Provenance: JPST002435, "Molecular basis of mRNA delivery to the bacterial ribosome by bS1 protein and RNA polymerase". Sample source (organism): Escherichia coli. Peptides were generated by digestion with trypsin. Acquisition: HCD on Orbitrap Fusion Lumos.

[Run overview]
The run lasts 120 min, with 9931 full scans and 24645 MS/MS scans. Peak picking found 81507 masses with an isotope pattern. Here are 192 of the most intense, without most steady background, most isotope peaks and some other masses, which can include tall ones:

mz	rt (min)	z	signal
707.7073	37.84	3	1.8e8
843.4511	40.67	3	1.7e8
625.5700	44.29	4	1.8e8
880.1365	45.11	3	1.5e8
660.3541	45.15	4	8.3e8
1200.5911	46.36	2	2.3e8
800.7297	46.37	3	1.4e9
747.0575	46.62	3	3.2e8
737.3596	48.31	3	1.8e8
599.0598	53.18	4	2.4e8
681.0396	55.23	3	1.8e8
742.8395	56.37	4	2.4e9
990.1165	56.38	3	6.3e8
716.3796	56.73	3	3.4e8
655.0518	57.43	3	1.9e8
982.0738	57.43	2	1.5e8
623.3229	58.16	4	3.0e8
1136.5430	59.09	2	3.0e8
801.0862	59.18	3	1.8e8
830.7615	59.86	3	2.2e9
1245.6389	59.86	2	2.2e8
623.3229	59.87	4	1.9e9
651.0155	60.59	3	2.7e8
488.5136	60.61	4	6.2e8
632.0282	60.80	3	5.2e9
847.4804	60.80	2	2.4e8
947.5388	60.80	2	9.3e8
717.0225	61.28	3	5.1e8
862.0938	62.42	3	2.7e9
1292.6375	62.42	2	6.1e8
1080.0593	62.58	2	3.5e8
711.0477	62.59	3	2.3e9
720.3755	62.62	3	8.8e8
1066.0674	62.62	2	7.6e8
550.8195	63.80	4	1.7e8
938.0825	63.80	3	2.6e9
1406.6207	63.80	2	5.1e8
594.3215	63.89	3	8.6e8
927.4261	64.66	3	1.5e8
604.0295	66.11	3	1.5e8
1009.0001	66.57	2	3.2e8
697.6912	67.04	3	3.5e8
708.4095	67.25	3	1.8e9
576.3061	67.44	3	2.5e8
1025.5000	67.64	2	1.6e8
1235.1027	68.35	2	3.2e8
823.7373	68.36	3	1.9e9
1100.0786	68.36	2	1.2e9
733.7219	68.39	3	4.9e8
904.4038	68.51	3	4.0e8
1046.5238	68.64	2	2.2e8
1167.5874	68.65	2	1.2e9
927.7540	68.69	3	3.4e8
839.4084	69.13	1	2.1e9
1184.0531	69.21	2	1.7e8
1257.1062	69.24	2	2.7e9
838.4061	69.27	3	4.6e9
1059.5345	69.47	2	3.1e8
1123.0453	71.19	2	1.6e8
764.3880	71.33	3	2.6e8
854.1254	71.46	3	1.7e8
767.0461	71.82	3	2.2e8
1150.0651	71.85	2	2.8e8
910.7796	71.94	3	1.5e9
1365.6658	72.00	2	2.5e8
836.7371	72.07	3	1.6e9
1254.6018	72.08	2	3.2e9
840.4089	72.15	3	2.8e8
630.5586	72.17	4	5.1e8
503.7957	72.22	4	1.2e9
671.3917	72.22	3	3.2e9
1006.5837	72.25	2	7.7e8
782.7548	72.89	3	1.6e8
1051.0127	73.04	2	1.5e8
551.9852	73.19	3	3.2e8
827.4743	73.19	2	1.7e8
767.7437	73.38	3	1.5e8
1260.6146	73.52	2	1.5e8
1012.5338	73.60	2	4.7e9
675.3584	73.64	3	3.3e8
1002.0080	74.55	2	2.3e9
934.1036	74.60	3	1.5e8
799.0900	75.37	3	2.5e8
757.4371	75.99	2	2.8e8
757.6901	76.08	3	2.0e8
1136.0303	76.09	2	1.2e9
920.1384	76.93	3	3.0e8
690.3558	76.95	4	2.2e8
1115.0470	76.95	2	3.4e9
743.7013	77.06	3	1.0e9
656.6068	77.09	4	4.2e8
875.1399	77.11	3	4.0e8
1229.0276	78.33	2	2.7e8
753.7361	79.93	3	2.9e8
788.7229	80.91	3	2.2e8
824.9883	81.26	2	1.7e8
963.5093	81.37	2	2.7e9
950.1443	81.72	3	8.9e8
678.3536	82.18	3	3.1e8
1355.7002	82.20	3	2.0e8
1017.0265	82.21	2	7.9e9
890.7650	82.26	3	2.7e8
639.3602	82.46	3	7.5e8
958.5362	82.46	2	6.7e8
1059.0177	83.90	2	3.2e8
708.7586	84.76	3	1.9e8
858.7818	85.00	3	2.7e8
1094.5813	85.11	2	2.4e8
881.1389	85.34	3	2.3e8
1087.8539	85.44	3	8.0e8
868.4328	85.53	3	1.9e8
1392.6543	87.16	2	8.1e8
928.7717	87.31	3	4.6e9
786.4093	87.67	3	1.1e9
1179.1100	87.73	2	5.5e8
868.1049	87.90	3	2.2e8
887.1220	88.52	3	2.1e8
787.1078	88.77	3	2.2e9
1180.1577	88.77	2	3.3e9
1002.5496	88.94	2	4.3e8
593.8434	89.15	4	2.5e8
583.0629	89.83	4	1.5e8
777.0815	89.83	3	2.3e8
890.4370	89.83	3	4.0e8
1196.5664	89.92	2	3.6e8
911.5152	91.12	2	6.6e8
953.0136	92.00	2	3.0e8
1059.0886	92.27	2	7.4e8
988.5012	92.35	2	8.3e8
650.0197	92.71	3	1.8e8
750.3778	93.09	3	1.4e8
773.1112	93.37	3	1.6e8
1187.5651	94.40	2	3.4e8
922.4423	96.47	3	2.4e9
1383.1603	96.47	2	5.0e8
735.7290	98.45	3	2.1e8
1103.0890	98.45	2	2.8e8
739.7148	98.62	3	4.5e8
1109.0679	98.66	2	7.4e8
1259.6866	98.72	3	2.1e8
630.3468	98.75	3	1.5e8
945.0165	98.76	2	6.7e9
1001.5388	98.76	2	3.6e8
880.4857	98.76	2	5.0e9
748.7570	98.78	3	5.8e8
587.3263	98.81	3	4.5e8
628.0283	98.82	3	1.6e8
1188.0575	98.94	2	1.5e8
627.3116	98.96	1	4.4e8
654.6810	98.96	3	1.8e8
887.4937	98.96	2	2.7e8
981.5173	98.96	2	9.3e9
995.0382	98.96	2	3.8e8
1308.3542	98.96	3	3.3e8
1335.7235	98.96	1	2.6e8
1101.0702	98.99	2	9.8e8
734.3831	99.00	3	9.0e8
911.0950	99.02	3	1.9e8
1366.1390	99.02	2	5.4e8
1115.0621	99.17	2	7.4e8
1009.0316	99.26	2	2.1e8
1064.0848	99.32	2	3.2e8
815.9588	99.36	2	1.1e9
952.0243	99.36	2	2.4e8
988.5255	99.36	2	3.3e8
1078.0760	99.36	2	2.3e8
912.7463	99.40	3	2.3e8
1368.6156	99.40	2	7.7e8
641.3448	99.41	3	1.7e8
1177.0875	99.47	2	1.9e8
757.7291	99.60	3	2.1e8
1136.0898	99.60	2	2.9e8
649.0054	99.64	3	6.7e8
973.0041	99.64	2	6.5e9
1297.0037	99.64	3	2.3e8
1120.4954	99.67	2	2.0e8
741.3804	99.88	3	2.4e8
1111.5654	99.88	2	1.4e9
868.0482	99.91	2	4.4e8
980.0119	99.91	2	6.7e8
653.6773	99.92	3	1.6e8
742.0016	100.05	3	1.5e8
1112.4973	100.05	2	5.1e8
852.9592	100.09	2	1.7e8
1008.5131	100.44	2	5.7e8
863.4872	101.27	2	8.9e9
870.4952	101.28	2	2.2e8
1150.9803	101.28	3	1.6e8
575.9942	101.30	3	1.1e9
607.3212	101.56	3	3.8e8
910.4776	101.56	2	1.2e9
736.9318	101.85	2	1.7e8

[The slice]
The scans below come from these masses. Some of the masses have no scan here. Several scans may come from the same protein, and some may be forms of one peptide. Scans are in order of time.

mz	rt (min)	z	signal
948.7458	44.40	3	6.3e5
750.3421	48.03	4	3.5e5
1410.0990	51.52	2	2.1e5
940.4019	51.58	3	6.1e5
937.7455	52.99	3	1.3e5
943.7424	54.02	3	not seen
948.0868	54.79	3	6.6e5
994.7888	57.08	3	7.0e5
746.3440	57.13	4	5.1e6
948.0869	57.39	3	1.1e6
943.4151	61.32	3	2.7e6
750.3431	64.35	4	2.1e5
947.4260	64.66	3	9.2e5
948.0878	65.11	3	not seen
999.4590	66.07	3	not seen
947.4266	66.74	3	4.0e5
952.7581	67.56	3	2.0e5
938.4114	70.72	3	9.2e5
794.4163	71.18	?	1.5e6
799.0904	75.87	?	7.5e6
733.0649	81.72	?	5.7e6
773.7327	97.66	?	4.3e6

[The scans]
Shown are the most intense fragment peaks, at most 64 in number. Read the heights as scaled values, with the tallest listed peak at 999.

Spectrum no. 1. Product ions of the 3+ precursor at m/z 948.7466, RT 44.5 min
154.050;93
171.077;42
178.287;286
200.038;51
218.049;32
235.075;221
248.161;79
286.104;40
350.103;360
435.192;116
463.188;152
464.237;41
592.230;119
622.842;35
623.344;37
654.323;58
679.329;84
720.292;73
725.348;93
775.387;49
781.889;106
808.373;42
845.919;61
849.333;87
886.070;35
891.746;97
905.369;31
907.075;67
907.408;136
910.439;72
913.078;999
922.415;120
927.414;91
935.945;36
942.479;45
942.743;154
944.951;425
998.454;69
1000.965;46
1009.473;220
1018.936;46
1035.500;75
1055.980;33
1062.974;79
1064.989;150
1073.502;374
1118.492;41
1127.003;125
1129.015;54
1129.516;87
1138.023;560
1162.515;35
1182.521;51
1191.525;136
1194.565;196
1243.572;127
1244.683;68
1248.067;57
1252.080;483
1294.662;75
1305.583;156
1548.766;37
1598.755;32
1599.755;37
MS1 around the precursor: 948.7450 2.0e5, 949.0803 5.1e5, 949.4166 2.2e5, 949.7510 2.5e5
Candidate: SM[+31.9898]DLEQEC[+57.0215]EQLREELNETNSETK
Reliability: 0.35
Other possibilities: other - 0.65
From: DNA-directed RNA polymerase subunit beta' (rpoC, P0A8T8), if the peptide is right
Assignments:
- 248.161: y2 +TK
- 464.237: y4 +SE
- 679.329: y6 +TN
- 808.373: y7 +E
- 922.415: y8 +N
- 1035.500: y9 +L
- 725.348: y12++ +REE
- 781.889: y13++ +L
- 845.919: y14++ +Q
- 910.439: y15++ +E
- 905.369: b14++
- 1018.936: b16++ +LN
- 942.743: precursor-H2O+++

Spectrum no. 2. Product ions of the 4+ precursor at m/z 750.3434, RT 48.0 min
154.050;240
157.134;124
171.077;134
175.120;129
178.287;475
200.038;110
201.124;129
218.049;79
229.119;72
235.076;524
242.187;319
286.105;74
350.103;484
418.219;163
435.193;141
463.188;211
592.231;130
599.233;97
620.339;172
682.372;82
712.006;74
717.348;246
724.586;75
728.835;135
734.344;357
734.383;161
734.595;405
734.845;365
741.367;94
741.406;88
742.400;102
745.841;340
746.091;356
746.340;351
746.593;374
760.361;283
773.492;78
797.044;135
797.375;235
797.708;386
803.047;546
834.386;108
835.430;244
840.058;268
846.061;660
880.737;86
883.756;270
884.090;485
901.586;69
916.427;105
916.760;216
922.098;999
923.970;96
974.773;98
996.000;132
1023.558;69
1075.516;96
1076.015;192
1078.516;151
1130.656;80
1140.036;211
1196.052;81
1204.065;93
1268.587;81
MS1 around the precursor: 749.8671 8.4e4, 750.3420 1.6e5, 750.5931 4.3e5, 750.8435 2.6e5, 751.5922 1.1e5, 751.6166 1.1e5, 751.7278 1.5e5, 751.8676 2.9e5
Candidate: SM[+15.9949]DLEQEC[+57.0215]E[+14.0157]QLREELNETNSETKR
Reliability: 0.60
Other possibilities: SM[+15.9949]DLEQE[+14.0157]C[+57.0215]EQLREELNETNSETKR - 0.10; SM[+15.9949]DLEQEC[+57.0215]EQLRE[+14.0157]ELNETNSETKR - 0.05; SM[+15.9949]DLEQEC[+57.0215]EQLREE[+14.0157]LNETNSETKR - 0.05; other - 0.20
These differ only in where the modification sits.
From: DNA-directed RNA polymerase subunit beta' (rpoC, P0A8T8)
Assignments (first sequence):
- 175.120: y1 +R
- 620.339: y5
- 734.383: y6 +N
- 835.430: y7 +T
- 418.219: y7++
- 1078.516: y9 +NE
- 923.970: y15++
- 1075.516: y17++ +C[+57.0215]E[+14.0157]
- 717.348: y17+++
- 1140.036: y18++ +E
- 760.361: y18+++
- 1204.065: y19++ +Q
- 803.047: y19+++
- 1268.587: y20++ +E
- 846.061: y20+++
- 883.756: y21+++ +L
- 922.098: y22+++ +D
- 235.076: b2 +SM[+15.9949]
- 350.103: b3 +D
- 463.188: b4 +L
- 592.231: b5 +E
- 171.077: b2-CH4SO
- 286.105: b3-CH4SO
- 435.193: a4
- 734.344: precursor-CH4SO++++
- 745.841: precursor-H2O++++
- 746.091: precursor-NH3++++
- 201.124: int(DL-CO)
- 229.119: int(DL)
- 734.595: precursor-CH4SO++++ isotope
- 734.845: precursor-CH4SO++++ 2nd isotope
- 746.340: precursor-NH3++++ isotope
- 746.593: precursor-NH3++++ 2nd isotope
- 884.090: y21+++ isotope
- 1076.015: y17++ isotope

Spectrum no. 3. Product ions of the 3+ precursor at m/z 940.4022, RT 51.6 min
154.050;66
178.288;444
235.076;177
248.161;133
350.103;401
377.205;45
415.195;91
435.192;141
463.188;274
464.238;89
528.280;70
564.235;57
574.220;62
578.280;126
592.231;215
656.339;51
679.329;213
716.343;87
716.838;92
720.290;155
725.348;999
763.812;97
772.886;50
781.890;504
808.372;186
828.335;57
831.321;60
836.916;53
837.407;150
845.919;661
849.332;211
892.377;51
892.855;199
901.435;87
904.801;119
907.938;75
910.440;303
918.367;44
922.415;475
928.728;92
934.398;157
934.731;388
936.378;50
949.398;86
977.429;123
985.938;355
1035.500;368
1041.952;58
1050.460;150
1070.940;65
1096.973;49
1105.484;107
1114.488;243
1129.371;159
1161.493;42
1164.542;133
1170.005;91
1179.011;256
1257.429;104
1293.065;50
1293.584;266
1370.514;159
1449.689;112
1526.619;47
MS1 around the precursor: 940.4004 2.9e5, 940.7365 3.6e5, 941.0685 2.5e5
Candidate: SM[+15.9949]DLEQEC[+47.9847]EQLREELNETNSETK
Reliability: 0.90
From: DNA-directed RNA polymerase subunit beta' (rpoC, P0A8T8)
Assignments:
- 248.161: y2 +TK
- 377.205: y3 +E
- 464.238: y4 +S
- 578.280: y5 +N
- 679.329: y6 +T
- 808.372: y7 +E
- 922.415: y8 +N
- 1035.500: y9 +L
- 1164.542: y10 +E
- 1293.584: y11 +E
- 1449.689: y12 +R
- 725.348: y12++
- 781.890: y13++ +L
- 845.919: y14++ +Q
- 910.440: y15++ +E
- 985.938: y16++ +C[+47.9847]
- 1050.460: y17++ +E
- 1114.488: y18++ +Q
- 1179.011: y19++ +E
- 1293.065: y21++ +DL
- 235.076: b2 +SM[+15.9949]
- 350.103: b3 +D
- 463.188: b4 +L
- 592.231: b5 +E
- 720.290: b6 +Q
- 849.332: b7 +E
- 1129.371: b9 +C[+47.9847]E
- 1257.429: b10 +Q
- 1370.514: b11 +L
- 1526.619: b12 +R
- 763.812: b12++
- 828.335: b13++ +E
- 892.855: b14++ +E
- 949.398: b15++ +L
- 1070.940: b17++ +NE
- 716.343: y12-H2O++
- 716.838: y12-NH3++
- 772.886: y13-H2O++
- 836.916: y14-H2O++
- 837.407: y14-NH3++
- 901.435: y15-H2O++
- 977.429: y16-NH3++
- 1041.952: y17-NH3++
- 1105.484: y18-H2O++
- 1170.005: y19-H2O++
- 574.220: b5-H2O
- 831.321: b7-H2O
- 435.192: a4
- 564.235: a5
- 934.398: precursor-H2O+++
- 934.731: precursor-NH3+++
- 415.195: int(REE)
- 528.280: int(LREE)

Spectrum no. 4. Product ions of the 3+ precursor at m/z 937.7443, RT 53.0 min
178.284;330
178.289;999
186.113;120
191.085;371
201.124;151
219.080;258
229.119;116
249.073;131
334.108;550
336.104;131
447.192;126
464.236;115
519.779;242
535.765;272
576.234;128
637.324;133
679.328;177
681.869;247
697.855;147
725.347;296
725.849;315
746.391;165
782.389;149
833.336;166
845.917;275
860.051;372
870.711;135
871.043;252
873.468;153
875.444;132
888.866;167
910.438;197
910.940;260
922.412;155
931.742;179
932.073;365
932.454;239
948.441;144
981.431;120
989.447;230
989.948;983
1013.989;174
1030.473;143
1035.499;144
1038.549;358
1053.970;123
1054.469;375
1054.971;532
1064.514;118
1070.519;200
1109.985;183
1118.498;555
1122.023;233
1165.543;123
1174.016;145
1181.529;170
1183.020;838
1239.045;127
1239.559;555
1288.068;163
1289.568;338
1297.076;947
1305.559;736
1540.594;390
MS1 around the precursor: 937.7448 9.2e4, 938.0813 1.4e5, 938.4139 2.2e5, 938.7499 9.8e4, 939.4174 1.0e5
Candidate: SM[+15.9949]DLEQ[-17.0265]EC[+57.0215]EQLREELNETNSETK
Reliability: 0.35
Other possibilities: other - 0.65
From: DNA-directed RNA polymerase subunit beta' (rpoC, P0A8T8), if the peptide is right
Assignments:
- 464.236: y4
- 679.328: y6 +TN
- 922.412: y8 +NE
- 1035.499: y9 +L
- 725.347: y12++ +REE
- 845.917: y14++ +QL
- 910.438: y15++ +E
- 1054.971: y17++ +EC[+57.0215]
- 888.866: b14++
- 931.742: precursor-H2O+++
- 725.849: y12++ isotope
- 910.940: y15++ isotope
- 932.073: precursor-H2O+++ isotope

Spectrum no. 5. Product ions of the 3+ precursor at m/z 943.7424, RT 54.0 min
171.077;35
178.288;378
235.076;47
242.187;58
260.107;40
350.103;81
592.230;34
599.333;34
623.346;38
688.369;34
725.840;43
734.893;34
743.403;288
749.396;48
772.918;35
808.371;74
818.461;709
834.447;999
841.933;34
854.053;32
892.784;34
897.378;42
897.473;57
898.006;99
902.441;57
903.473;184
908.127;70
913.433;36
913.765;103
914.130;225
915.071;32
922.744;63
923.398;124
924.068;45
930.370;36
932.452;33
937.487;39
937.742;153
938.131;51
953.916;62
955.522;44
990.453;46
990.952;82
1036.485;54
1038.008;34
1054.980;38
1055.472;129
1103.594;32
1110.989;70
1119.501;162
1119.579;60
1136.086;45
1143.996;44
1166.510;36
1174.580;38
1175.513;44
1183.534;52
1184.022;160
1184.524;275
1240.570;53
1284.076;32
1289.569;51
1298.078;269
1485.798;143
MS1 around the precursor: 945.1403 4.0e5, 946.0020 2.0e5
Against scan 3, the neutral mass is about 10.02 Da heavier. Recurring here: scan 3's b2, b3, b5 and y7. Moved by the same mass, divided by the ion's charge: scan 3's y16++ to 990.952, y17++ to 1055.472, y18++ to 1119.501, y19++ to 1184.022, y21++ to 1298.078.
Candidate: SM[+15.9949]DLEQEC[+57.0215]EQLREELN[+0.9840]ETNSETK
Reliability: 0.85
Other possibilities: other - 0.15
From: DNA-directed RNA polymerase subunit beta' (rpoC, P0A8T8)
Assignments:
- 808.371: y7
- 923.398: y8 +N[+0.9840]
- 1036.485: y9 +L
- 725.840: y12++ +REE
- 990.952: y16++
- 1055.472: y17++ +E
- 1119.501: y18++ +Q
- 1184.022: y19++ +E
- 1240.570: y20++ +L
- 1298.078: y21++ +D
- 235.076: b2 +SM[+15.9949]
- 350.103: b3 +D
- 592.230: b5 +LE
- 897.378: b14++
- 953.916: b15++ +L
- 1110.989: y18-NH3++
- 1175.513: y19-NH3++
- 1289.569: y21-NH3++
- 171.077: b2-CH4SO
- 937.742: precursor-H2O+++
- 1184.524: y19++ isotope

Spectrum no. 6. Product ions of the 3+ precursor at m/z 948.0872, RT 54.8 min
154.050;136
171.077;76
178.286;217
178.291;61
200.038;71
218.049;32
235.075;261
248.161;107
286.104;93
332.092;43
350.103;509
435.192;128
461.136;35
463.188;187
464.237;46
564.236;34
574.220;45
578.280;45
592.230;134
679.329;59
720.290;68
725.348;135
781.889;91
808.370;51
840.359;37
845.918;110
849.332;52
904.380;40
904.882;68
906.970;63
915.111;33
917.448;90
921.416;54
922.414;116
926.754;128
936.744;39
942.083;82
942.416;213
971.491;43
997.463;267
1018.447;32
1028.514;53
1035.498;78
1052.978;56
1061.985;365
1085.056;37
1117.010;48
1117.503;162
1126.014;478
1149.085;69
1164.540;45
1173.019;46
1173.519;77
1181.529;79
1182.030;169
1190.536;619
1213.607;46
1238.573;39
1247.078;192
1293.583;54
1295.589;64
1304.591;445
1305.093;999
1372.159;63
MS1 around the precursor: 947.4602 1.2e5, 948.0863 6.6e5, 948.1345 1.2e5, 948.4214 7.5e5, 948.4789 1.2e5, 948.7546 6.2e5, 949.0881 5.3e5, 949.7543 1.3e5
Against scan 5, this peptide measures about 13.03 Da heavier. The peaks in common include that scan's b2, b3, b5 and y7. Shifted by that mass, divided by the ion's charge: scan 5's y16++ to 997.463, y17++ to 1061.985, y18++ to 1126.014, y19++ to 1190.536, y20++ to 1247.078.
Candidate: SM[+15.9949]DLEQEC[+57.0215]E[+14.0157]QLREELNETNSETK
Reliability: 0.90
From: DNA-directed RNA polymerase subunit beta' (rpoC, P0A8T8)
Assignments:
- 248.161: y2 +TK
- 464.237: y4 +SE
- 578.280: y5 +N
- 679.329: y6 +T
- 808.370: y7 +E
- 922.414: y8 +N
- 1035.498: y9 +L
- 1164.540: y10 +E
- 1293.583: y11 +E
- 725.348: y12++ +R
- 781.889: y13++ +L
- 845.918: y14++ +Q
- 917.448: y15++ +E[+14.0157]
- 997.463: y16++ +C[+57.0215]
- 1061.985: y17++ +E
- 1126.014: y18++ +Q
- 1190.536: y19++ +E
- 1247.078: y20++ +L
- 1304.591: y21++ +D
- 235.075: b2 +SM[+15.9949]
- 350.103: b3 +D
- 463.188: b4 +L
- 592.230: b5 +E
- 720.290: b6 +Q
- 849.332: b7 +E
- 904.380: b14++
- 1052.978: y17-H2O++
- 1117.010: y18-H2O++
- 1117.503: y18-NH3++
- 1181.529: y19-H2O++
- 1182.030: y19-NH3++
- 1238.573: y20-NH3++
- 1295.589: y21-H2O++
- 171.077: b2-CH4SO
- 286.104: b3-CH4SO
- 332.092: b3-H2O
- 574.220: b5-H2O
- 435.192: a4
- 564.236: a5
- 926.754: precursor-CH4SO+++
- 942.083: precursor-H2O+++
- 942.416: precursor-NH3+++
- 904.882: b14++ isotope
- 1305.093: y21++ isotope

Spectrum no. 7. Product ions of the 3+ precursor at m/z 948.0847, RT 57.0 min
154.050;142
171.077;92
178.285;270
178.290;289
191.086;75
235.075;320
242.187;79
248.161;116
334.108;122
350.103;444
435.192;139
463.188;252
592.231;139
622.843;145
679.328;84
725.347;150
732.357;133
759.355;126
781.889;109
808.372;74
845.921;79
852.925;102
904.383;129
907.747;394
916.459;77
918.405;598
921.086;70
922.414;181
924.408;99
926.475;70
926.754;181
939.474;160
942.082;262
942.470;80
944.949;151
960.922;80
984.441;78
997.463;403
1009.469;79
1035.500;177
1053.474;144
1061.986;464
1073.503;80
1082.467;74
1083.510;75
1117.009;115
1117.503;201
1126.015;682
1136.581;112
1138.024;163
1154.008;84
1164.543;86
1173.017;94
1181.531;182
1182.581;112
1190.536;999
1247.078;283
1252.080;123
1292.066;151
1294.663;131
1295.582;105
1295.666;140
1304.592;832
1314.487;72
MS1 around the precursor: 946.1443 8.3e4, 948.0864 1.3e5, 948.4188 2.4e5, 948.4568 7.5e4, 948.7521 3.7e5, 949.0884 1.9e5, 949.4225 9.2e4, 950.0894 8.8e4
Same precursor as scan 6, but 2 min later. Shared peaks include scan 6's y13++, y14++, y16++, y17++, y18++, y19++, y20++ and y21++.
Candidate: SM[+15.9949]DLEQEC[+57.0215]E[+14.0157]QLREELNETNSETK
Reliability: 0.70
Other possibilities: SM[+15.9949]DLEQEC[+57.0215]EQLRE[+14.0157]ELNETNSETK - 0.10; other - 0.20
These differ only in where the modification sits.
From: DNA-directed RNA polymerase subunit beta' (rpoC, P0A8T8), if the peptide is right
Assignments (first sequence):
- 248.161: y2 +TK
- 679.328: y6
- 808.372: y7 +E
- 922.414: y8 +N
- 1035.500: y9 +L
- 1164.543: y10 +E
- 725.347: y12++ +RE
- 781.889: y13++ +L
- 845.921: y14++ +Q
- 997.463: y16++ +C[+57.0215]E[+14.0157]
- 1061.986: y17++ +E
- 1126.015: y18++ +Q
- 1190.536: y19++ +E
- 1247.078: y20++ +L
- 1304.592: y21++ +D
- 235.075: b2 +SM[+15.9949]
- 350.103: b3 +D
- 463.188: b4 +L
- 592.231: b5 +E
- 904.383: b14++
- 960.922: b15++ +L
- 1082.467: b17++ +NE
- 1053.474: y17-NH3++
- 1117.009: y18-H2O++
- 1117.503: y18-NH3++
- 1181.531: y19-H2O++
- 1295.582: y21-H2O++
- 171.077: b2-CH4SO
- 435.192: a4
- 926.754: precursor-CH4SO+++
- 942.082: precursor-H2O+++

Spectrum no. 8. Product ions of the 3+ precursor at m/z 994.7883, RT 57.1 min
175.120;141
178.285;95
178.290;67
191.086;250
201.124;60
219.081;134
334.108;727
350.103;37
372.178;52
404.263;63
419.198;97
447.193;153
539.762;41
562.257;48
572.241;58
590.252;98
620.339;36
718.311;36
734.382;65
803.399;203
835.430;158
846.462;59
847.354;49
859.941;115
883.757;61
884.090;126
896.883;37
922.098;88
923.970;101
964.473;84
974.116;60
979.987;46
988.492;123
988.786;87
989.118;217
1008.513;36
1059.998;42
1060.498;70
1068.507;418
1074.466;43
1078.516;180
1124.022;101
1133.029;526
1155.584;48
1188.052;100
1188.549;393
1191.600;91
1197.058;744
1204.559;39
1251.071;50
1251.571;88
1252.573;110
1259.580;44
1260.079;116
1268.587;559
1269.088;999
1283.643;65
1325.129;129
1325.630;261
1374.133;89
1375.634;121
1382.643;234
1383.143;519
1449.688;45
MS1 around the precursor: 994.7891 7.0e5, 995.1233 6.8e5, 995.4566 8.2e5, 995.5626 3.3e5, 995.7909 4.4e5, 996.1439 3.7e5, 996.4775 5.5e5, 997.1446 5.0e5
Candidate: SMDLE[+14.0157]QEC[+57.0215]EQLREELNETNSETKR
Reliability: 0.90
From: DNA-directed RNA polymerase subunit beta' (rpoC, P0A8T8)
Assignments:
- 175.120: y1 +R
- 404.263: y3 +TK
- 620.339: y5 +SE
- 734.382: y6 +N
- 835.430: y7 +T
- 964.473: y8 +E
- 1078.516: y9 +N
- 539.762: y9++
- 1191.600: y10 +L
- 1449.688: y12 +EE
- 803.399: y13++ +R
- 859.941: y14++ +L
- 923.970: y15++ +Q
- 988.492: y16++ +E
- 1068.507: y17++ +C[+57.0215]
- 1133.029: y18++ +E
- 1197.058: y19++ +Q
- 1268.587: y20++ +E[+14.0157]
- 1325.129: y21++ +L
- 883.757: y21+++
- 1382.643: y22++ +D
- 922.098: y22+++
- 219.081: b2 +SM
- 334.108: b3 +D
- 447.193: b4 +L
- 590.252: b5 +E[+14.0157]
- 718.311: b6 +Q
- 847.354: b7 +E
- 1074.466: b17++
- 1060.498: y9-H2O
- 979.987: y16-NH3++
- 1059.998: y17-NH3++
- 1124.022: y18-H2O++
- 1188.052: y19-H2O++
- 1188.549: y19-NH3++
- 1259.580: y20-H2O++
- 1260.079: y20-NH3++
- 1374.133: y22-NH3++
- 572.241: b5-H2O
- 191.086: a2
- 419.198: a4
- 562.257: a5
- 988.786: precursor-H2O+++
- 989.118: precursor-NH3+++
- 372.178: int(DLE[+14.0157])
- 884.090: y21+++ isotope
- 1269.088: y20++ isotope
- 1325.630: y21++ isotope
- 1383.143: y22++ isotope

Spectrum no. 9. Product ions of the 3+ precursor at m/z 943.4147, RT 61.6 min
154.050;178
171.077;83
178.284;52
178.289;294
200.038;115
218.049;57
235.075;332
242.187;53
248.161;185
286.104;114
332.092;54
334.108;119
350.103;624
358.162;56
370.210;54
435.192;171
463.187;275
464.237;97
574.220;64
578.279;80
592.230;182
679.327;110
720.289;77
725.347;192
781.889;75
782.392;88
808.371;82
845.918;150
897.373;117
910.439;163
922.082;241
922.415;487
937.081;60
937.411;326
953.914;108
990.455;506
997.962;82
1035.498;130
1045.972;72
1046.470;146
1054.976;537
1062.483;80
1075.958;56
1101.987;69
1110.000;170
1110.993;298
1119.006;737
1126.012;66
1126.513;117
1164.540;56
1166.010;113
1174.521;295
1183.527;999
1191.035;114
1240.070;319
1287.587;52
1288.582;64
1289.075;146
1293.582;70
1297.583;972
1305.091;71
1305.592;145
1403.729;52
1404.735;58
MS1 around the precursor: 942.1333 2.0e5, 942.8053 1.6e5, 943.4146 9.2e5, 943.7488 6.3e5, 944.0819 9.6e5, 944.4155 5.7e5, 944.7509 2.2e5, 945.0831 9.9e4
Relative to scan 5, the neutral mass is about 0.98 Da lighter. Recurring here: that scan's b2, b3, b5, b14++, b15++ and y7. Shifted by that mass, divided by the ion's charge: that scan's y8 to 922.415, y9 to 1035.498, y12++ to 725.347, y16++ to 990.455, y17++ to 1054.976.
Candidate: SM[+15.9949]DLEQEC[+57.0215]EQLREELNETNSETK
Reliability: 0.99
From: DNA-directed RNA polymerase subunit beta' (rpoC, P0A8T8)
Assignments:
- 248.161: y2 +TK
- 464.237: y4 +SE
- 578.279: y5 +N
- 679.327: y6 +T
- 808.371: y7 +E
- 922.415: y8 +N
- 1035.498: y9 +L
- 1164.540: y10 +E
- 1293.582: y11 +E
- 725.347: y12++ +R
- 781.889: y13++ +L
- 845.918: y14++ +Q
- 910.439: y15++ +E
- 990.455: y16++ +C[+57.0215]
- 1054.976: y17++ +E
- 1119.006: y18++ +Q
- 1183.527: y19++ +E
- 1240.070: y20++ +L
- 1297.583: y21++ +D
- 235.075: b2 +SM[+15.9949]
- 350.103: b3 +D
- 463.187: b4 +L
- 592.230: b5 +E
- 720.289: b6 +Q
- 897.373: b14++
- 953.914: b15++ +L
- 1045.972: y17-H2O++
- 1046.470: y17-NH3++
- 1110.000: y18-H2O++
- 1174.521: y19-H2O++
- 1288.582: y21-H2O++
- 1289.075: y21-NH3++
- 171.077: b2-CH4SO
- 286.104: b3-CH4SO
- 332.092: b3-H2O
- 574.220: b5-H2O
- 435.192: a4
- 922.082: precursor-CH4SO+++
- 937.411: precursor-H2O+++
- 358.162: int(DLE)
- 782.392: y13++ isotope

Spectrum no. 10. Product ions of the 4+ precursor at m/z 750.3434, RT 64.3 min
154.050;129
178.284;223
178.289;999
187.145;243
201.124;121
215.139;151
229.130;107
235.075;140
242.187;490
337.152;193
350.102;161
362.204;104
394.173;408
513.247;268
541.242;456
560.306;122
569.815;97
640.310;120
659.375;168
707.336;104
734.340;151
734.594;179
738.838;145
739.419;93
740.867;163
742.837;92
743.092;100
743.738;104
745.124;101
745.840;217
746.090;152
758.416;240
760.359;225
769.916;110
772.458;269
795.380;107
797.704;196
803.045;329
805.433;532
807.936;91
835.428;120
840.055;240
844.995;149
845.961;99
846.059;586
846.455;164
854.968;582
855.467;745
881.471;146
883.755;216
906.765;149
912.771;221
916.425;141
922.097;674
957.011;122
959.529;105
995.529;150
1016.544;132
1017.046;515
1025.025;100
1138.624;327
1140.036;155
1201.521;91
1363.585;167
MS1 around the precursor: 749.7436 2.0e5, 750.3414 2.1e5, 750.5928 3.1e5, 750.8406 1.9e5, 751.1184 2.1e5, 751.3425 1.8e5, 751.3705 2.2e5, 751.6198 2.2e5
Candidate: none found

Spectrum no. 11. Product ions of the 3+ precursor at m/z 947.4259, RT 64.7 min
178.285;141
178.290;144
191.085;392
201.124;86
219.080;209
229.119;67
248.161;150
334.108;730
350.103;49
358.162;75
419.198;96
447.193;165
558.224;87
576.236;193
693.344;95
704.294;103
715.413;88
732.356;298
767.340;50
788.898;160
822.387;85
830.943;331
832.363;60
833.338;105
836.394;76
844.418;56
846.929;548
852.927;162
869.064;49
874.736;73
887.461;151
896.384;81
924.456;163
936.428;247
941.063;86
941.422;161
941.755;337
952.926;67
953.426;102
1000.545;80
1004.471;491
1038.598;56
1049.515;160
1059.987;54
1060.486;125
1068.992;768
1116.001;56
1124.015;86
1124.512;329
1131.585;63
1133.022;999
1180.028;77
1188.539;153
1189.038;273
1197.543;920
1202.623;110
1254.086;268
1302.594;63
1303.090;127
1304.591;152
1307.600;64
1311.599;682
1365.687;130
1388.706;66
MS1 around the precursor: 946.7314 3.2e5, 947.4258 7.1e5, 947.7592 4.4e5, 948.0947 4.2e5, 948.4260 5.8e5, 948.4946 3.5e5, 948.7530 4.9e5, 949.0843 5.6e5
Against scan 8, this peptide measures about 142.09 Da lighter. The peaks in common include that scan's b2, b3 and b4. Moved by the same mass: scan 8's b6 to 576.236 (b5 here), y7 to 693.344 (y6 here), y8 to 822.387 (y7 here), y9 to 936.428 (y8 here), y10 to 1049.515 (y9 here).
Candidate: SMDLEQEC[+57.0215]E[+14.0157]QLREELNETNSE[+14.0157]TK
Reliability: 0.85
Other possibilities: other - 0.15
From: DNA-directed RNA polymerase subunit beta' (rpoC, P0A8T8)
Assignments:
- 248.161: y2 +TK
- 693.344: y6
- 822.387: y7 +E
- 936.428: y8 +N
- 1049.515: y9 +L
- 1307.600: y11 +EE
- 732.356: y12++ +R
- 788.898: y13++ +L
- 852.927: y14++ +Q
- 924.456: y15++ +E[+14.0157]
- 1004.471: y16++ +C[+57.0215]
- 1068.992: y17++ +E
- 1133.022: y18++ +Q
- 1197.543: y19++ +E
- 1254.086: y20++ +L
- 836.394: y20+++
- 1311.599: y21++ +D
- 874.736: y21+++
- 219.080: b2 +SM
- 334.108: b3 +D
- 447.193: b4 +L
- 576.236: b5 +E
- 704.294: b6 +Q
- 833.338: b7 +E
- 767.340: b12++
- 896.384: b14++ +EE
- 952.926: b15++ +L
- 844.418: y14-NH3++
- 1059.987: y17-H2O++
- 1060.486: y17-NH3++
- 1124.015: y18-H2O++
- 1124.512: y18-NH3++
- 1188.539: y19-H2O++
- 1189.038: y19-NH3++
- 1302.594: y21-H2O++
- 1303.090: y21-NH3++
- 558.224: b5-H2O
- 191.085: a2
- 419.198: a4
- 941.422: precursor-H2O+++
- 941.755: precursor-NH3+++
- 201.124: int(DL-CO)
- 229.119: int(DL)
- 358.162: int(DLE)
- 953.426: b15++ isotope

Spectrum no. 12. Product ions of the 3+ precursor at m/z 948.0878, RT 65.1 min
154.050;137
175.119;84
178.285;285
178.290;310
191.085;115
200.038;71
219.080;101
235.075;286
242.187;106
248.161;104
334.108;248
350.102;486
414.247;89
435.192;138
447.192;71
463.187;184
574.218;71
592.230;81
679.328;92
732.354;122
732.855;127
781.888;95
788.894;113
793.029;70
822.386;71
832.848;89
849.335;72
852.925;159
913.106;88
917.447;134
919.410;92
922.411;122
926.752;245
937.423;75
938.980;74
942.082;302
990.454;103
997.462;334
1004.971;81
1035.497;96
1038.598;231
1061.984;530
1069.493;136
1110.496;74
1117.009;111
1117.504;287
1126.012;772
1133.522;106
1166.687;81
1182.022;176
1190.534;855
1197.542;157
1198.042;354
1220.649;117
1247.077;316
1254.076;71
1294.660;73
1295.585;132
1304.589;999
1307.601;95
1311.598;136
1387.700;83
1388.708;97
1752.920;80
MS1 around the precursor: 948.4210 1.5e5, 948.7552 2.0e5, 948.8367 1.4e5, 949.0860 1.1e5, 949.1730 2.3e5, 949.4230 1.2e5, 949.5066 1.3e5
Same precursor as scan 6, but 10 min later. A modification may sit on another residue here, which would move the fragments between the two sites. Shared peaks include scan 6's y9, y15++, y16++, y17++, y18++, y19++, y20++ and y21++.
Candidate: SM[+15.9949]DLEQEC[+57.0215]EQLREE[+14.0157]LNETNSETK
Reliability: 0.60
Other possibilities: SM[+15.9949]DLEQEC[+57.0215]EQLRE[+14.0157]ELNETNSETK - 0.20; other - 0.20
These differ only in where the modification sits.
From: DNA-directed RNA polymerase subunit beta' (rpoC, P0A8T8)
Assignments (first sequence):
- 248.161: y2 +TK
- 679.328: y6
- 922.411: y8 +NE
- 1035.497: y9 +L
- 1307.601: y11 +EE[+14.0157]
- 732.354: y12++ +R
- 788.894: y13++ +L
- 852.925: y14++ +Q
- 917.447: y15++ +E
- 997.462: y16++ +C[+57.0215]
- 1061.984: y17++ +E
- 1126.012: y18++ +Q
- 1190.534: y19++ +E
- 1247.077: y20++ +L
- 1304.589: y21++ +D
- 235.075: b2 +SM[+15.9949]
- 350.102: b3 +D
- 463.187: b4 +L
- 592.230: b5 +E
- 849.335: b7 +QE
- 832.848: b13++
- 1117.009: y18-H2O++
- 1117.504: y18-NH3++
- 1182.022: y19-NH3++
- 1295.585: y21-H2O++
- 574.218: b5-H2O
- 435.192: a4
- 926.752: precursor-CH4SO+++
- 942.082: precursor-H2O+++
- 732.855: y12++ isotope

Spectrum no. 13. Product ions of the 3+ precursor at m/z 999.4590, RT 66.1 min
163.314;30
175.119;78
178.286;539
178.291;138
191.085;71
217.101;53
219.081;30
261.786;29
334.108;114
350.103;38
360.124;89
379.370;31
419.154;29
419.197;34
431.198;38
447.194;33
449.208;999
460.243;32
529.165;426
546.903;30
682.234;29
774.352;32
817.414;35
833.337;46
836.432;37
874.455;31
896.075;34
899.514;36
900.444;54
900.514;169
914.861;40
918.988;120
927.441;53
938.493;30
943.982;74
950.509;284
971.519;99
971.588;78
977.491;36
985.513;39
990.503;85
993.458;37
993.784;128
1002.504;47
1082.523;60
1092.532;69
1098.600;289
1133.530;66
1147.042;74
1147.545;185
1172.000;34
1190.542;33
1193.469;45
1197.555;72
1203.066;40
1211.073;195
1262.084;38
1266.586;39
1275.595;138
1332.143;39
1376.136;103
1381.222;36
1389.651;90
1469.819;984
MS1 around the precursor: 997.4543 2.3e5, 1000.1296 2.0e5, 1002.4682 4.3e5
Candidate: SMDLEQEC[+57.0215]EQLRE[+14.0157]ELNE[+14.0157]TNSETKR
Reliability: 0.05
Other possibilities: SMDLEQEC[+57.0215]EQLREE[+14.0157]LNE[+14.0157]TNSETKR - 0.05; SMDLEQEC[+57.0215]EQLRE[+14.0157]ELNETNSE[+14.0157]TKR - 0.05; SMDLEQEC[+57.0215]EQLREE[+14.0157]LNETNSE[+14.0157]TKR - 0.05; other - 0.80
These differ only in where the modification sits.
From: DNA-directed RNA polymerase subunit beta' (rpoC, P0A8T8), if the peptide is right
Assignments (first sequence):
- 175.119: y1 +R
- 1092.532: y9
- 817.414: y13++
- 1002.504: y16++ +EQL
- 1082.523: y17++ +C[+57.0215]
- 1147.042: y18++ +E
- 1211.073: y19++ +Q
- 1275.595: y20++ +E
- 1332.143: y21++ +L
- 1389.651: y22++ +D
- 219.081: b2 +SM
- 334.108: b3 +D
- 447.194: b4 +L
- 833.337: b7 +EQE
- 1266.586: y20-H2O++
- 191.085: a2
- 419.197: a4
- 993.458: precursor-H2O+++
- 993.784: precursor-NH3+++
- 1147.545: y18++ isotope

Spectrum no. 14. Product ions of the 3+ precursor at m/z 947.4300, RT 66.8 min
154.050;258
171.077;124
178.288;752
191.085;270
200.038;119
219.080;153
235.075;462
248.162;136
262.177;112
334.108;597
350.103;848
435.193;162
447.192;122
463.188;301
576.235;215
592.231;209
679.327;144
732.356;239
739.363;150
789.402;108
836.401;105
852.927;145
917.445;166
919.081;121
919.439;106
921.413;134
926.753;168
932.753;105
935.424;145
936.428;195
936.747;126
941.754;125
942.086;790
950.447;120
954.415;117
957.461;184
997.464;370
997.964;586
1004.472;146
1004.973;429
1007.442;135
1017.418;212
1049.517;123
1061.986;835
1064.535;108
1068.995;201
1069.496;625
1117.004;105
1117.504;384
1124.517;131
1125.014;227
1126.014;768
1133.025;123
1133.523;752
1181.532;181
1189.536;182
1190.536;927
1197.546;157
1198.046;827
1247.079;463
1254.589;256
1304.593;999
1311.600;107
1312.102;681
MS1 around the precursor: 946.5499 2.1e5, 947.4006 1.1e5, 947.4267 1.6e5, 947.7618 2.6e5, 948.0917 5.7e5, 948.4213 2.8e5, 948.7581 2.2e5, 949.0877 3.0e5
Same precursor as scan 11, but 2 min later. A modification may sit on another residue here, which would move the fragments between the two sites. The peaks in common include scan 11's y8, y9, y12++, y14++, y17++, y18++, y19++ and y21++.
Candidate: SMDLEQE[+14.0157]C[+57.0215]EQLREELNE[+14.0157]TNSETK
Reliability: 0.55
Other possibilities: SMDLE[+14.0157]QEC[+57.0215]EQLREELNE[+14.0157]TNSETK - 0.20; SMDLEQEC[+57.0215]E[+14.0157]QLREELNE[+14.0157]TNSETK - 0.05; other - 0.20
These differ only in where the modification sits.
From: DNA-directed RNA polymerase subunit beta' (rpoC, P0A8T8)
Assignments (first sequence):
- 248.162: y2 +TK
- 679.327: y6
- 936.428: y8 +NE[+14.0157]
- 1049.517: y9 +L
- 732.356: y12++ +REE
- 852.927: y14++ +QL
- 917.445: y15++ +E
- 997.464: y16++ +C[+57.0215]
- 1068.995: y17++ +E[+14.0157]
- 1133.025: y18++ +Q
- 1197.546: y19++ +E
- 1311.600: y21++ +DL
- 219.080: b2 +SM
- 334.108: b3 +D
- 447.192: b4 +L
- 576.235: b5 +E
- 1124.517: y18-NH3++
- 191.085: a2
- 941.754: precursor-NH3+++
- 997.964: y16++ isotope
- 1125.014: y18-NH3++ isotope

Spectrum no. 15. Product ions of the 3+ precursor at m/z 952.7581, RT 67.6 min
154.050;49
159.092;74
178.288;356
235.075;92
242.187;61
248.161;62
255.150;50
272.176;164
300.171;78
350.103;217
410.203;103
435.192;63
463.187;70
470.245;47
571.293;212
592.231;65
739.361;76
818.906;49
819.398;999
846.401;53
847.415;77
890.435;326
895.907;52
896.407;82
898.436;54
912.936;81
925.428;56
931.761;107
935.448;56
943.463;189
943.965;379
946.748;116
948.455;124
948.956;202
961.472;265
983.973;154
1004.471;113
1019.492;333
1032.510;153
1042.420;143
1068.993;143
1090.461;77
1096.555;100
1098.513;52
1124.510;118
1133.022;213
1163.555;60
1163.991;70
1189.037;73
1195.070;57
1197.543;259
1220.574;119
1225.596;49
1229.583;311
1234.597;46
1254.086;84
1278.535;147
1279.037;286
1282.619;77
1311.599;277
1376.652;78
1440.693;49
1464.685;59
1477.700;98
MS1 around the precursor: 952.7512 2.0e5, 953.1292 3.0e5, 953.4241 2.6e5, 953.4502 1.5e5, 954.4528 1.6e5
Candidate: unassigned

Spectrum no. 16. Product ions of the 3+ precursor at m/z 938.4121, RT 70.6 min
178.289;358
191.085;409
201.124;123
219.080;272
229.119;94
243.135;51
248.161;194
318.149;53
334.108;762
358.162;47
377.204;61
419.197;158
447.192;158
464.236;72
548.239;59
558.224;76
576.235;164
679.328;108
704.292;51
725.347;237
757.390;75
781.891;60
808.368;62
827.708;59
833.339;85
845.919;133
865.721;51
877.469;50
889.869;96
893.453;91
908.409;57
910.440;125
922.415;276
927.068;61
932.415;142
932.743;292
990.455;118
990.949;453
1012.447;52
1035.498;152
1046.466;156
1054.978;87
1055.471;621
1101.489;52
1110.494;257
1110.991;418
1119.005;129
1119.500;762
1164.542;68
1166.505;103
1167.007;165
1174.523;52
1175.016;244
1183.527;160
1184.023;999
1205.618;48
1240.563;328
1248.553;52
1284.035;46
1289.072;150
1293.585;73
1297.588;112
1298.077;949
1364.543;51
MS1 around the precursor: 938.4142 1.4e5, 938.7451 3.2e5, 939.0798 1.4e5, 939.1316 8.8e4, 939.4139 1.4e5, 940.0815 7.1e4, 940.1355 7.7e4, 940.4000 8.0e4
Relative to scan 5, this peptide measures about 15.99 Da lighter. The peaks in common include scan 5's y7, y16++, y17++, y18++, y19++, y20++ and y21++. Moved by the same mass: scan 5's b2 to 219.080, b3 to 334.108, b5 to 576.235.
Candidate: SMDLEQEC[+57.0215]EQ[+0.9840]LREELNETNSETK
Reliability: 0.50
Other possibilities: SMDLEQ[+0.9840]EC[+57.0215]EQLREELNETNSETK - 0.25; other - 0.25
These differ only in where the modification sits.
From: DNA-directed RNA polymerase subunit beta' (rpoC, P0A8T8), if the peptide is right
Assignments (first sequence):
- 248.161: y2 +TK
- 377.204: y3 +E
- 464.236: y4 +S
- 679.328: y6 +TN
- 808.368: y7 +E
- 922.415: y8 +N
- 1035.498: y9 +L
- 1164.542: y10 +E
- 1293.585: y11 +E
- 725.347: y12++ +R
- 781.891: y13++ +L
- 990.949: y16++ +C[+57.0215]EQ[+0.9840]
- 1055.471: y17++ +E
- 1119.500: y18++ +Q
- 1184.023: y19++ +E
- 1240.563: y20++ +L
- 1298.077: y21++ +D
- 865.721: y21+++
- 219.080: b2 +SM
- 334.108: b3 +D
- 447.192: b4 +L
- 576.235: b5 +E
- 704.292: b6 +Q
- 833.339: b7 +E
- 1364.543: b11
- 889.869: b14++ +REE
- 1046.466: y17-H2O++
- 1110.494: y18-H2O++
- 1110.991: y18-NH3++
- 1175.016: y19-H2O++
- 1289.072: y21-H2O++
- 558.224: b5-H2O
- 191.085: a2
- 419.197: a4
- 548.239: a5
- 932.415: precursor-H2O+++
- 932.743: precursor-NH3+++
- 201.124: int(DL-CO)
- 229.119: int(DL)
- 243.135: int(LE)
- 358.162: int(DLE)

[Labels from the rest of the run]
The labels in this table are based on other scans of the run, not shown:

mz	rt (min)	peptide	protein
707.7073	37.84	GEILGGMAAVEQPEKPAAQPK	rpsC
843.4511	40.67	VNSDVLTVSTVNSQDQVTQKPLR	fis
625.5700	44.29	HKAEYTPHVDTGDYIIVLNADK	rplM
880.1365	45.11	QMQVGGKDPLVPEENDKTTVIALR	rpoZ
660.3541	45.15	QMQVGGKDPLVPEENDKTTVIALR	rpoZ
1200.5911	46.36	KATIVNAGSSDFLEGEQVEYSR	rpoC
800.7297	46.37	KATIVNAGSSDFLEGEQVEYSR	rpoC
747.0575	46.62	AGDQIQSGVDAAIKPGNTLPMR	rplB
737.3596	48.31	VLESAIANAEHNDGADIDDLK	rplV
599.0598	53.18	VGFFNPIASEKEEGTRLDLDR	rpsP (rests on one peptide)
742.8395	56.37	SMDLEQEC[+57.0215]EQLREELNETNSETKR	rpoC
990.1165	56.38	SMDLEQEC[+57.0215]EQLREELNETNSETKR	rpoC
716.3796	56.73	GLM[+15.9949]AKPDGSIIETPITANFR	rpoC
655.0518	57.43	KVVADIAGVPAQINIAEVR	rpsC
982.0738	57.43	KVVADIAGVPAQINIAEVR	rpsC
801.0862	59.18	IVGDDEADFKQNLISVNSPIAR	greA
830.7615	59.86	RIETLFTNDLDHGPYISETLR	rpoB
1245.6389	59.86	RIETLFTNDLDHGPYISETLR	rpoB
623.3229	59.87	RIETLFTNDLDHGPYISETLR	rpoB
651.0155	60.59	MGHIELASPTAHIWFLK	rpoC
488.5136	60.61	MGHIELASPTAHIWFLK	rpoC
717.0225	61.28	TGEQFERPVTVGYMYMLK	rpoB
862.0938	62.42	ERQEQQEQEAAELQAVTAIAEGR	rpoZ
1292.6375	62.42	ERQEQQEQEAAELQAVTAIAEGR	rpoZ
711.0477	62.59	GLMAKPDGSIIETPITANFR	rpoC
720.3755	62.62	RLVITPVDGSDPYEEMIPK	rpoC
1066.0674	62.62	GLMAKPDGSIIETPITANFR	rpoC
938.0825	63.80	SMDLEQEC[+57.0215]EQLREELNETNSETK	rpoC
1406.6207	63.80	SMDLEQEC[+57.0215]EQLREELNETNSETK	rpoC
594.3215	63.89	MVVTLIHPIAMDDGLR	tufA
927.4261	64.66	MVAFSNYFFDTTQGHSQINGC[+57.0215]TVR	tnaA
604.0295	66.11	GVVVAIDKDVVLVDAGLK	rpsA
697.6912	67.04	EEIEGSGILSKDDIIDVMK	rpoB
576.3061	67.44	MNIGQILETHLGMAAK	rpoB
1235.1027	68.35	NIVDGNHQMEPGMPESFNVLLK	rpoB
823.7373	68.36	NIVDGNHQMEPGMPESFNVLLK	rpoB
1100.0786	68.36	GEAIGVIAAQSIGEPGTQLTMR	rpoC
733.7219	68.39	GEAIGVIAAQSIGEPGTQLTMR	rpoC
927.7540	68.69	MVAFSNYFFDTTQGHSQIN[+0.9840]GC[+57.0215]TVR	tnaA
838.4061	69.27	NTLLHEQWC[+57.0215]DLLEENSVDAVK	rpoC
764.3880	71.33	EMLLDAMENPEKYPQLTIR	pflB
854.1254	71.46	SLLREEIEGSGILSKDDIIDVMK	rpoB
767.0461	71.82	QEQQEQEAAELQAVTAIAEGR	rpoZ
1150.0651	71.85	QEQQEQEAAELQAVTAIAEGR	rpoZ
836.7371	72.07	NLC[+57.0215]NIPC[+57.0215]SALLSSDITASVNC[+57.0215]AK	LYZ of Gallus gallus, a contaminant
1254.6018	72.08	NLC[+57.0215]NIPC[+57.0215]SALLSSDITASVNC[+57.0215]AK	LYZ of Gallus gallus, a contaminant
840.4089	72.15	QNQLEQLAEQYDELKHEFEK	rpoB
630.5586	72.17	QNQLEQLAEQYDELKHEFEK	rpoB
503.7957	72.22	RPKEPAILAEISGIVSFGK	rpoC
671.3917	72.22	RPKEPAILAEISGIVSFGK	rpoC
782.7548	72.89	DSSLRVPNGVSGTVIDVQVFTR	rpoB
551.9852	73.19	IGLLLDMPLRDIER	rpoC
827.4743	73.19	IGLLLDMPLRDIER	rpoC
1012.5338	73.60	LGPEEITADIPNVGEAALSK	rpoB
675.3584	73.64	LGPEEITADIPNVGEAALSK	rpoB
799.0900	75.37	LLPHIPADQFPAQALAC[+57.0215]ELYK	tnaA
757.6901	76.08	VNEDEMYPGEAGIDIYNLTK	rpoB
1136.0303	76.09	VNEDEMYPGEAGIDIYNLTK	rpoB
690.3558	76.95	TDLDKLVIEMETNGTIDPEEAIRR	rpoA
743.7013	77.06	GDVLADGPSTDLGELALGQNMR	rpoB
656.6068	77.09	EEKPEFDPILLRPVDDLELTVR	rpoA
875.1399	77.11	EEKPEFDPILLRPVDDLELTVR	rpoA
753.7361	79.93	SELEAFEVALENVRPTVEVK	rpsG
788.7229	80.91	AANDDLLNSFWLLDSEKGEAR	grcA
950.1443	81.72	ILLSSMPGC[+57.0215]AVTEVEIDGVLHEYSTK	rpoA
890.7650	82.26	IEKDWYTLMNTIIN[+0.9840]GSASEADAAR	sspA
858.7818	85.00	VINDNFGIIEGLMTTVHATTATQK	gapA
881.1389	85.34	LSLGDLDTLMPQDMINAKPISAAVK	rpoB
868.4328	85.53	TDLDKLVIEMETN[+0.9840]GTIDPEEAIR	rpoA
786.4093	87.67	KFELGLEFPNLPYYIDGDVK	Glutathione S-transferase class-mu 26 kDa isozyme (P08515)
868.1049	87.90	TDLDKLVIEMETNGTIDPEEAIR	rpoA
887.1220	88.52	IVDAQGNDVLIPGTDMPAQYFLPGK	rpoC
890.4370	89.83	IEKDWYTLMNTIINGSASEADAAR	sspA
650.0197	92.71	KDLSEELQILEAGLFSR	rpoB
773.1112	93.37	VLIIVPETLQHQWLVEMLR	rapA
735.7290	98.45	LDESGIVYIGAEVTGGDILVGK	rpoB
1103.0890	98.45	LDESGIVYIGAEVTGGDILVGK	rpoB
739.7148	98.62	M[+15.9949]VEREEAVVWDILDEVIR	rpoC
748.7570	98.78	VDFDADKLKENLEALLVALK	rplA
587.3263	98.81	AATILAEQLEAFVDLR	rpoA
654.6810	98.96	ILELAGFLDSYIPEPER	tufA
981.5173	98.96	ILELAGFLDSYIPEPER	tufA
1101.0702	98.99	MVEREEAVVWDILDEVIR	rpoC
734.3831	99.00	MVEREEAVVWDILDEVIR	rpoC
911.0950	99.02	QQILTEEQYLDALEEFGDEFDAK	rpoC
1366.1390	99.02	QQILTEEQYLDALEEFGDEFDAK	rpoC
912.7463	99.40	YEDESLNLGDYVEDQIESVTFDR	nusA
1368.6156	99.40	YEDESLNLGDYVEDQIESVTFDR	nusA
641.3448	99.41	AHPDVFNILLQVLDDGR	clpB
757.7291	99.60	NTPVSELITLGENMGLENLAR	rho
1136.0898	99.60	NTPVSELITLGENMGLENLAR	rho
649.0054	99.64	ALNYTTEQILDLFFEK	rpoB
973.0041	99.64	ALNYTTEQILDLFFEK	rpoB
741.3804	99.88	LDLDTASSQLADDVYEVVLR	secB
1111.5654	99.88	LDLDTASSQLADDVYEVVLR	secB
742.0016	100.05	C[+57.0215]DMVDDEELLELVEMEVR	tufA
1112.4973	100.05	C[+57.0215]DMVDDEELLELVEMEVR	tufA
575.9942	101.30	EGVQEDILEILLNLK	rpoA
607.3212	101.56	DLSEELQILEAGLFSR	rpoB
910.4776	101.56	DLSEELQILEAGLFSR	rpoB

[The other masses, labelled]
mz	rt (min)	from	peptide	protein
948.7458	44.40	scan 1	SM[+31.9898]DLEQEC[+57.0215]EQLREELNETNSETK (only a guess)	rpoC, if the peptide is right
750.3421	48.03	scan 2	SM[+15.9949]DLEQEC[+57.0215]E[+14.0157]QLREELNETNSETKR (site uncertain)	rpoC
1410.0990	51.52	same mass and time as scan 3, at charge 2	SM[+15.9949]DLEQEC[+47.9847]EQLREELNETNSETK	rpoC
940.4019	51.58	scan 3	SM[+15.9949]DLEQEC[+47.9847]EQLREELNETNSETK	rpoC
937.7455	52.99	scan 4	SM[+15.9949]DLEQ[-17.0265]EC[+57.0215]EQLREELNETNSETK (only a guess)	rpoC, if the peptide is right
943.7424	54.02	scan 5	SM[+15.9949]DLEQEC[+57.0215]EQLREELN[+0.9840]ETNSETK	rpoC
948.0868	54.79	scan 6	SM[+15.9949]DLEQEC[+57.0215]E[+14.0157]QLREELNETNSETK	rpoC
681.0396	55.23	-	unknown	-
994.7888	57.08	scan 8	SMDLE[+14.0157]QEC[+57.0215]EQLREELNETNSETKR	rpoC
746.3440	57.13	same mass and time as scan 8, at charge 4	SMDLE[+14.0157]QEC[+57.0215]EQLREELNETNSETKR	rpoC
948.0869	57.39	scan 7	SM[+15.9949]DLEQEC[+57.0215]E[+14.0157]QLREELNETNSETK (uncertain)	rpoC, if the peptide is right
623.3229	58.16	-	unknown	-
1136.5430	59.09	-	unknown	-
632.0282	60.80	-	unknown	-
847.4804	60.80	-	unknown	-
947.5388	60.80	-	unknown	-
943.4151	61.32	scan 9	SM[+15.9949]DLEQEC[+57.0215]EQLREELNETNSETK	rpoC
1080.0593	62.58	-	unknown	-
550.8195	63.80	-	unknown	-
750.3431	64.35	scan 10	unknown	-
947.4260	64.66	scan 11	SMDLEQEC[+57.0215]E[+14.0157]QLREELNETNSE[+14.0157]TK	rpoC
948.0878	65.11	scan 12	SM[+15.9949]DLEQEC[+57.0215]EQLREE[+14.0157]LNETNSETK (site uncertain)	rpoC
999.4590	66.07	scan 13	SMDLEQEC[+57.0215]EQLRE[+14.0157]ELNE[+14.0157]TNSETKR (only a guess)	rpoC, if the peptide is right
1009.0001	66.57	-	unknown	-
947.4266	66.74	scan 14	SMDLEQE[+14.0157]C[+57.0215]EQLREELNE[+14.0157]TNSETK (site uncertain)	rpoC
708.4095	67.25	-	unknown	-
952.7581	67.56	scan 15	unknown	-
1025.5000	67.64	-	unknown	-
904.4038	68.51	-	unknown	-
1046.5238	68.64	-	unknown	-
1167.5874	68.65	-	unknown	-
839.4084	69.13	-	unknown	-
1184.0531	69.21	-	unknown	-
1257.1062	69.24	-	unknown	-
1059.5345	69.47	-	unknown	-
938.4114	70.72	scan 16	SMDLEQEC[+57.0215]EQ[+0.9840]LREELNETNSETK (uncertain)	rpoC, if the peptide is right
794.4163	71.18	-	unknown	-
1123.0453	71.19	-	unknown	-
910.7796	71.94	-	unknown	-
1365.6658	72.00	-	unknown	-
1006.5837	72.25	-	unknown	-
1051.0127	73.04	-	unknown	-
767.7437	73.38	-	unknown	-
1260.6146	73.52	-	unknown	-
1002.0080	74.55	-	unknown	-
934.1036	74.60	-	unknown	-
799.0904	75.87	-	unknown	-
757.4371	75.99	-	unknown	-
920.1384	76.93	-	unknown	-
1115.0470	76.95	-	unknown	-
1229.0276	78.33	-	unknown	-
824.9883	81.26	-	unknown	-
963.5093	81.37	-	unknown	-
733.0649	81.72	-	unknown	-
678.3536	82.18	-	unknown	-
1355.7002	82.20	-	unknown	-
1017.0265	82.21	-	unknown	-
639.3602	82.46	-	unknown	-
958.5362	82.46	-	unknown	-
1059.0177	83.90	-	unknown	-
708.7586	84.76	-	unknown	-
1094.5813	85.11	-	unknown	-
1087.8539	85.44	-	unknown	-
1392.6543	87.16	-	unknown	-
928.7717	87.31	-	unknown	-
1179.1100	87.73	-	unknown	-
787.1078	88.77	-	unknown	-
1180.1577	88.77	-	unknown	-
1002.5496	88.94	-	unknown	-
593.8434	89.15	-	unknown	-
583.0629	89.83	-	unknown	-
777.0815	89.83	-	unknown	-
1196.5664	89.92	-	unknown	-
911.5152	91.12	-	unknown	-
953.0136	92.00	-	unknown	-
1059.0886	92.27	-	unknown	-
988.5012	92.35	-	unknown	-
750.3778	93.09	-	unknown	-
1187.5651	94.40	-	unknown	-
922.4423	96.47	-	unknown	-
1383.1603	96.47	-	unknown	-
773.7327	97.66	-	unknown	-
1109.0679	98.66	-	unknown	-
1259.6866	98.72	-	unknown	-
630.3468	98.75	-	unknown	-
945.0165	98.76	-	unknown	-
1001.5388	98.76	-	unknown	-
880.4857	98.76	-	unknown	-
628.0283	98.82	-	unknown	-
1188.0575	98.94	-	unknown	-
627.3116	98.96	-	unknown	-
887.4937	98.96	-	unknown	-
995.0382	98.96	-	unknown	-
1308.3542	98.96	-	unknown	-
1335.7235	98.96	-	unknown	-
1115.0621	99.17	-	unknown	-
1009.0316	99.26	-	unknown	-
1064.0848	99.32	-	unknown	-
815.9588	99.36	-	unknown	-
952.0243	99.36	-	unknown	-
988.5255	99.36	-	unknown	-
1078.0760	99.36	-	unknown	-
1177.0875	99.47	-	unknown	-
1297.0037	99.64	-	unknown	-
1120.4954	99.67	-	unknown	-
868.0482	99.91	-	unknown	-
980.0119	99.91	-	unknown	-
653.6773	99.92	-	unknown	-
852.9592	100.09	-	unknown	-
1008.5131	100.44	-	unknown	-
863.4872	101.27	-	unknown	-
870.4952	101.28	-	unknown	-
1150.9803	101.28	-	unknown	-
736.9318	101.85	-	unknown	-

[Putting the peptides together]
- Scans 2, 3, 5, 6, 8, 9, 11, 12 and 14: 2 peptides of DNA-directed RNA polymerase subunit beta' (rpoC, P0A8T8). These scans cover residues 191-214 of its 1407 residues. Scans 1, 4, 7, 13 and 16 may belong here too.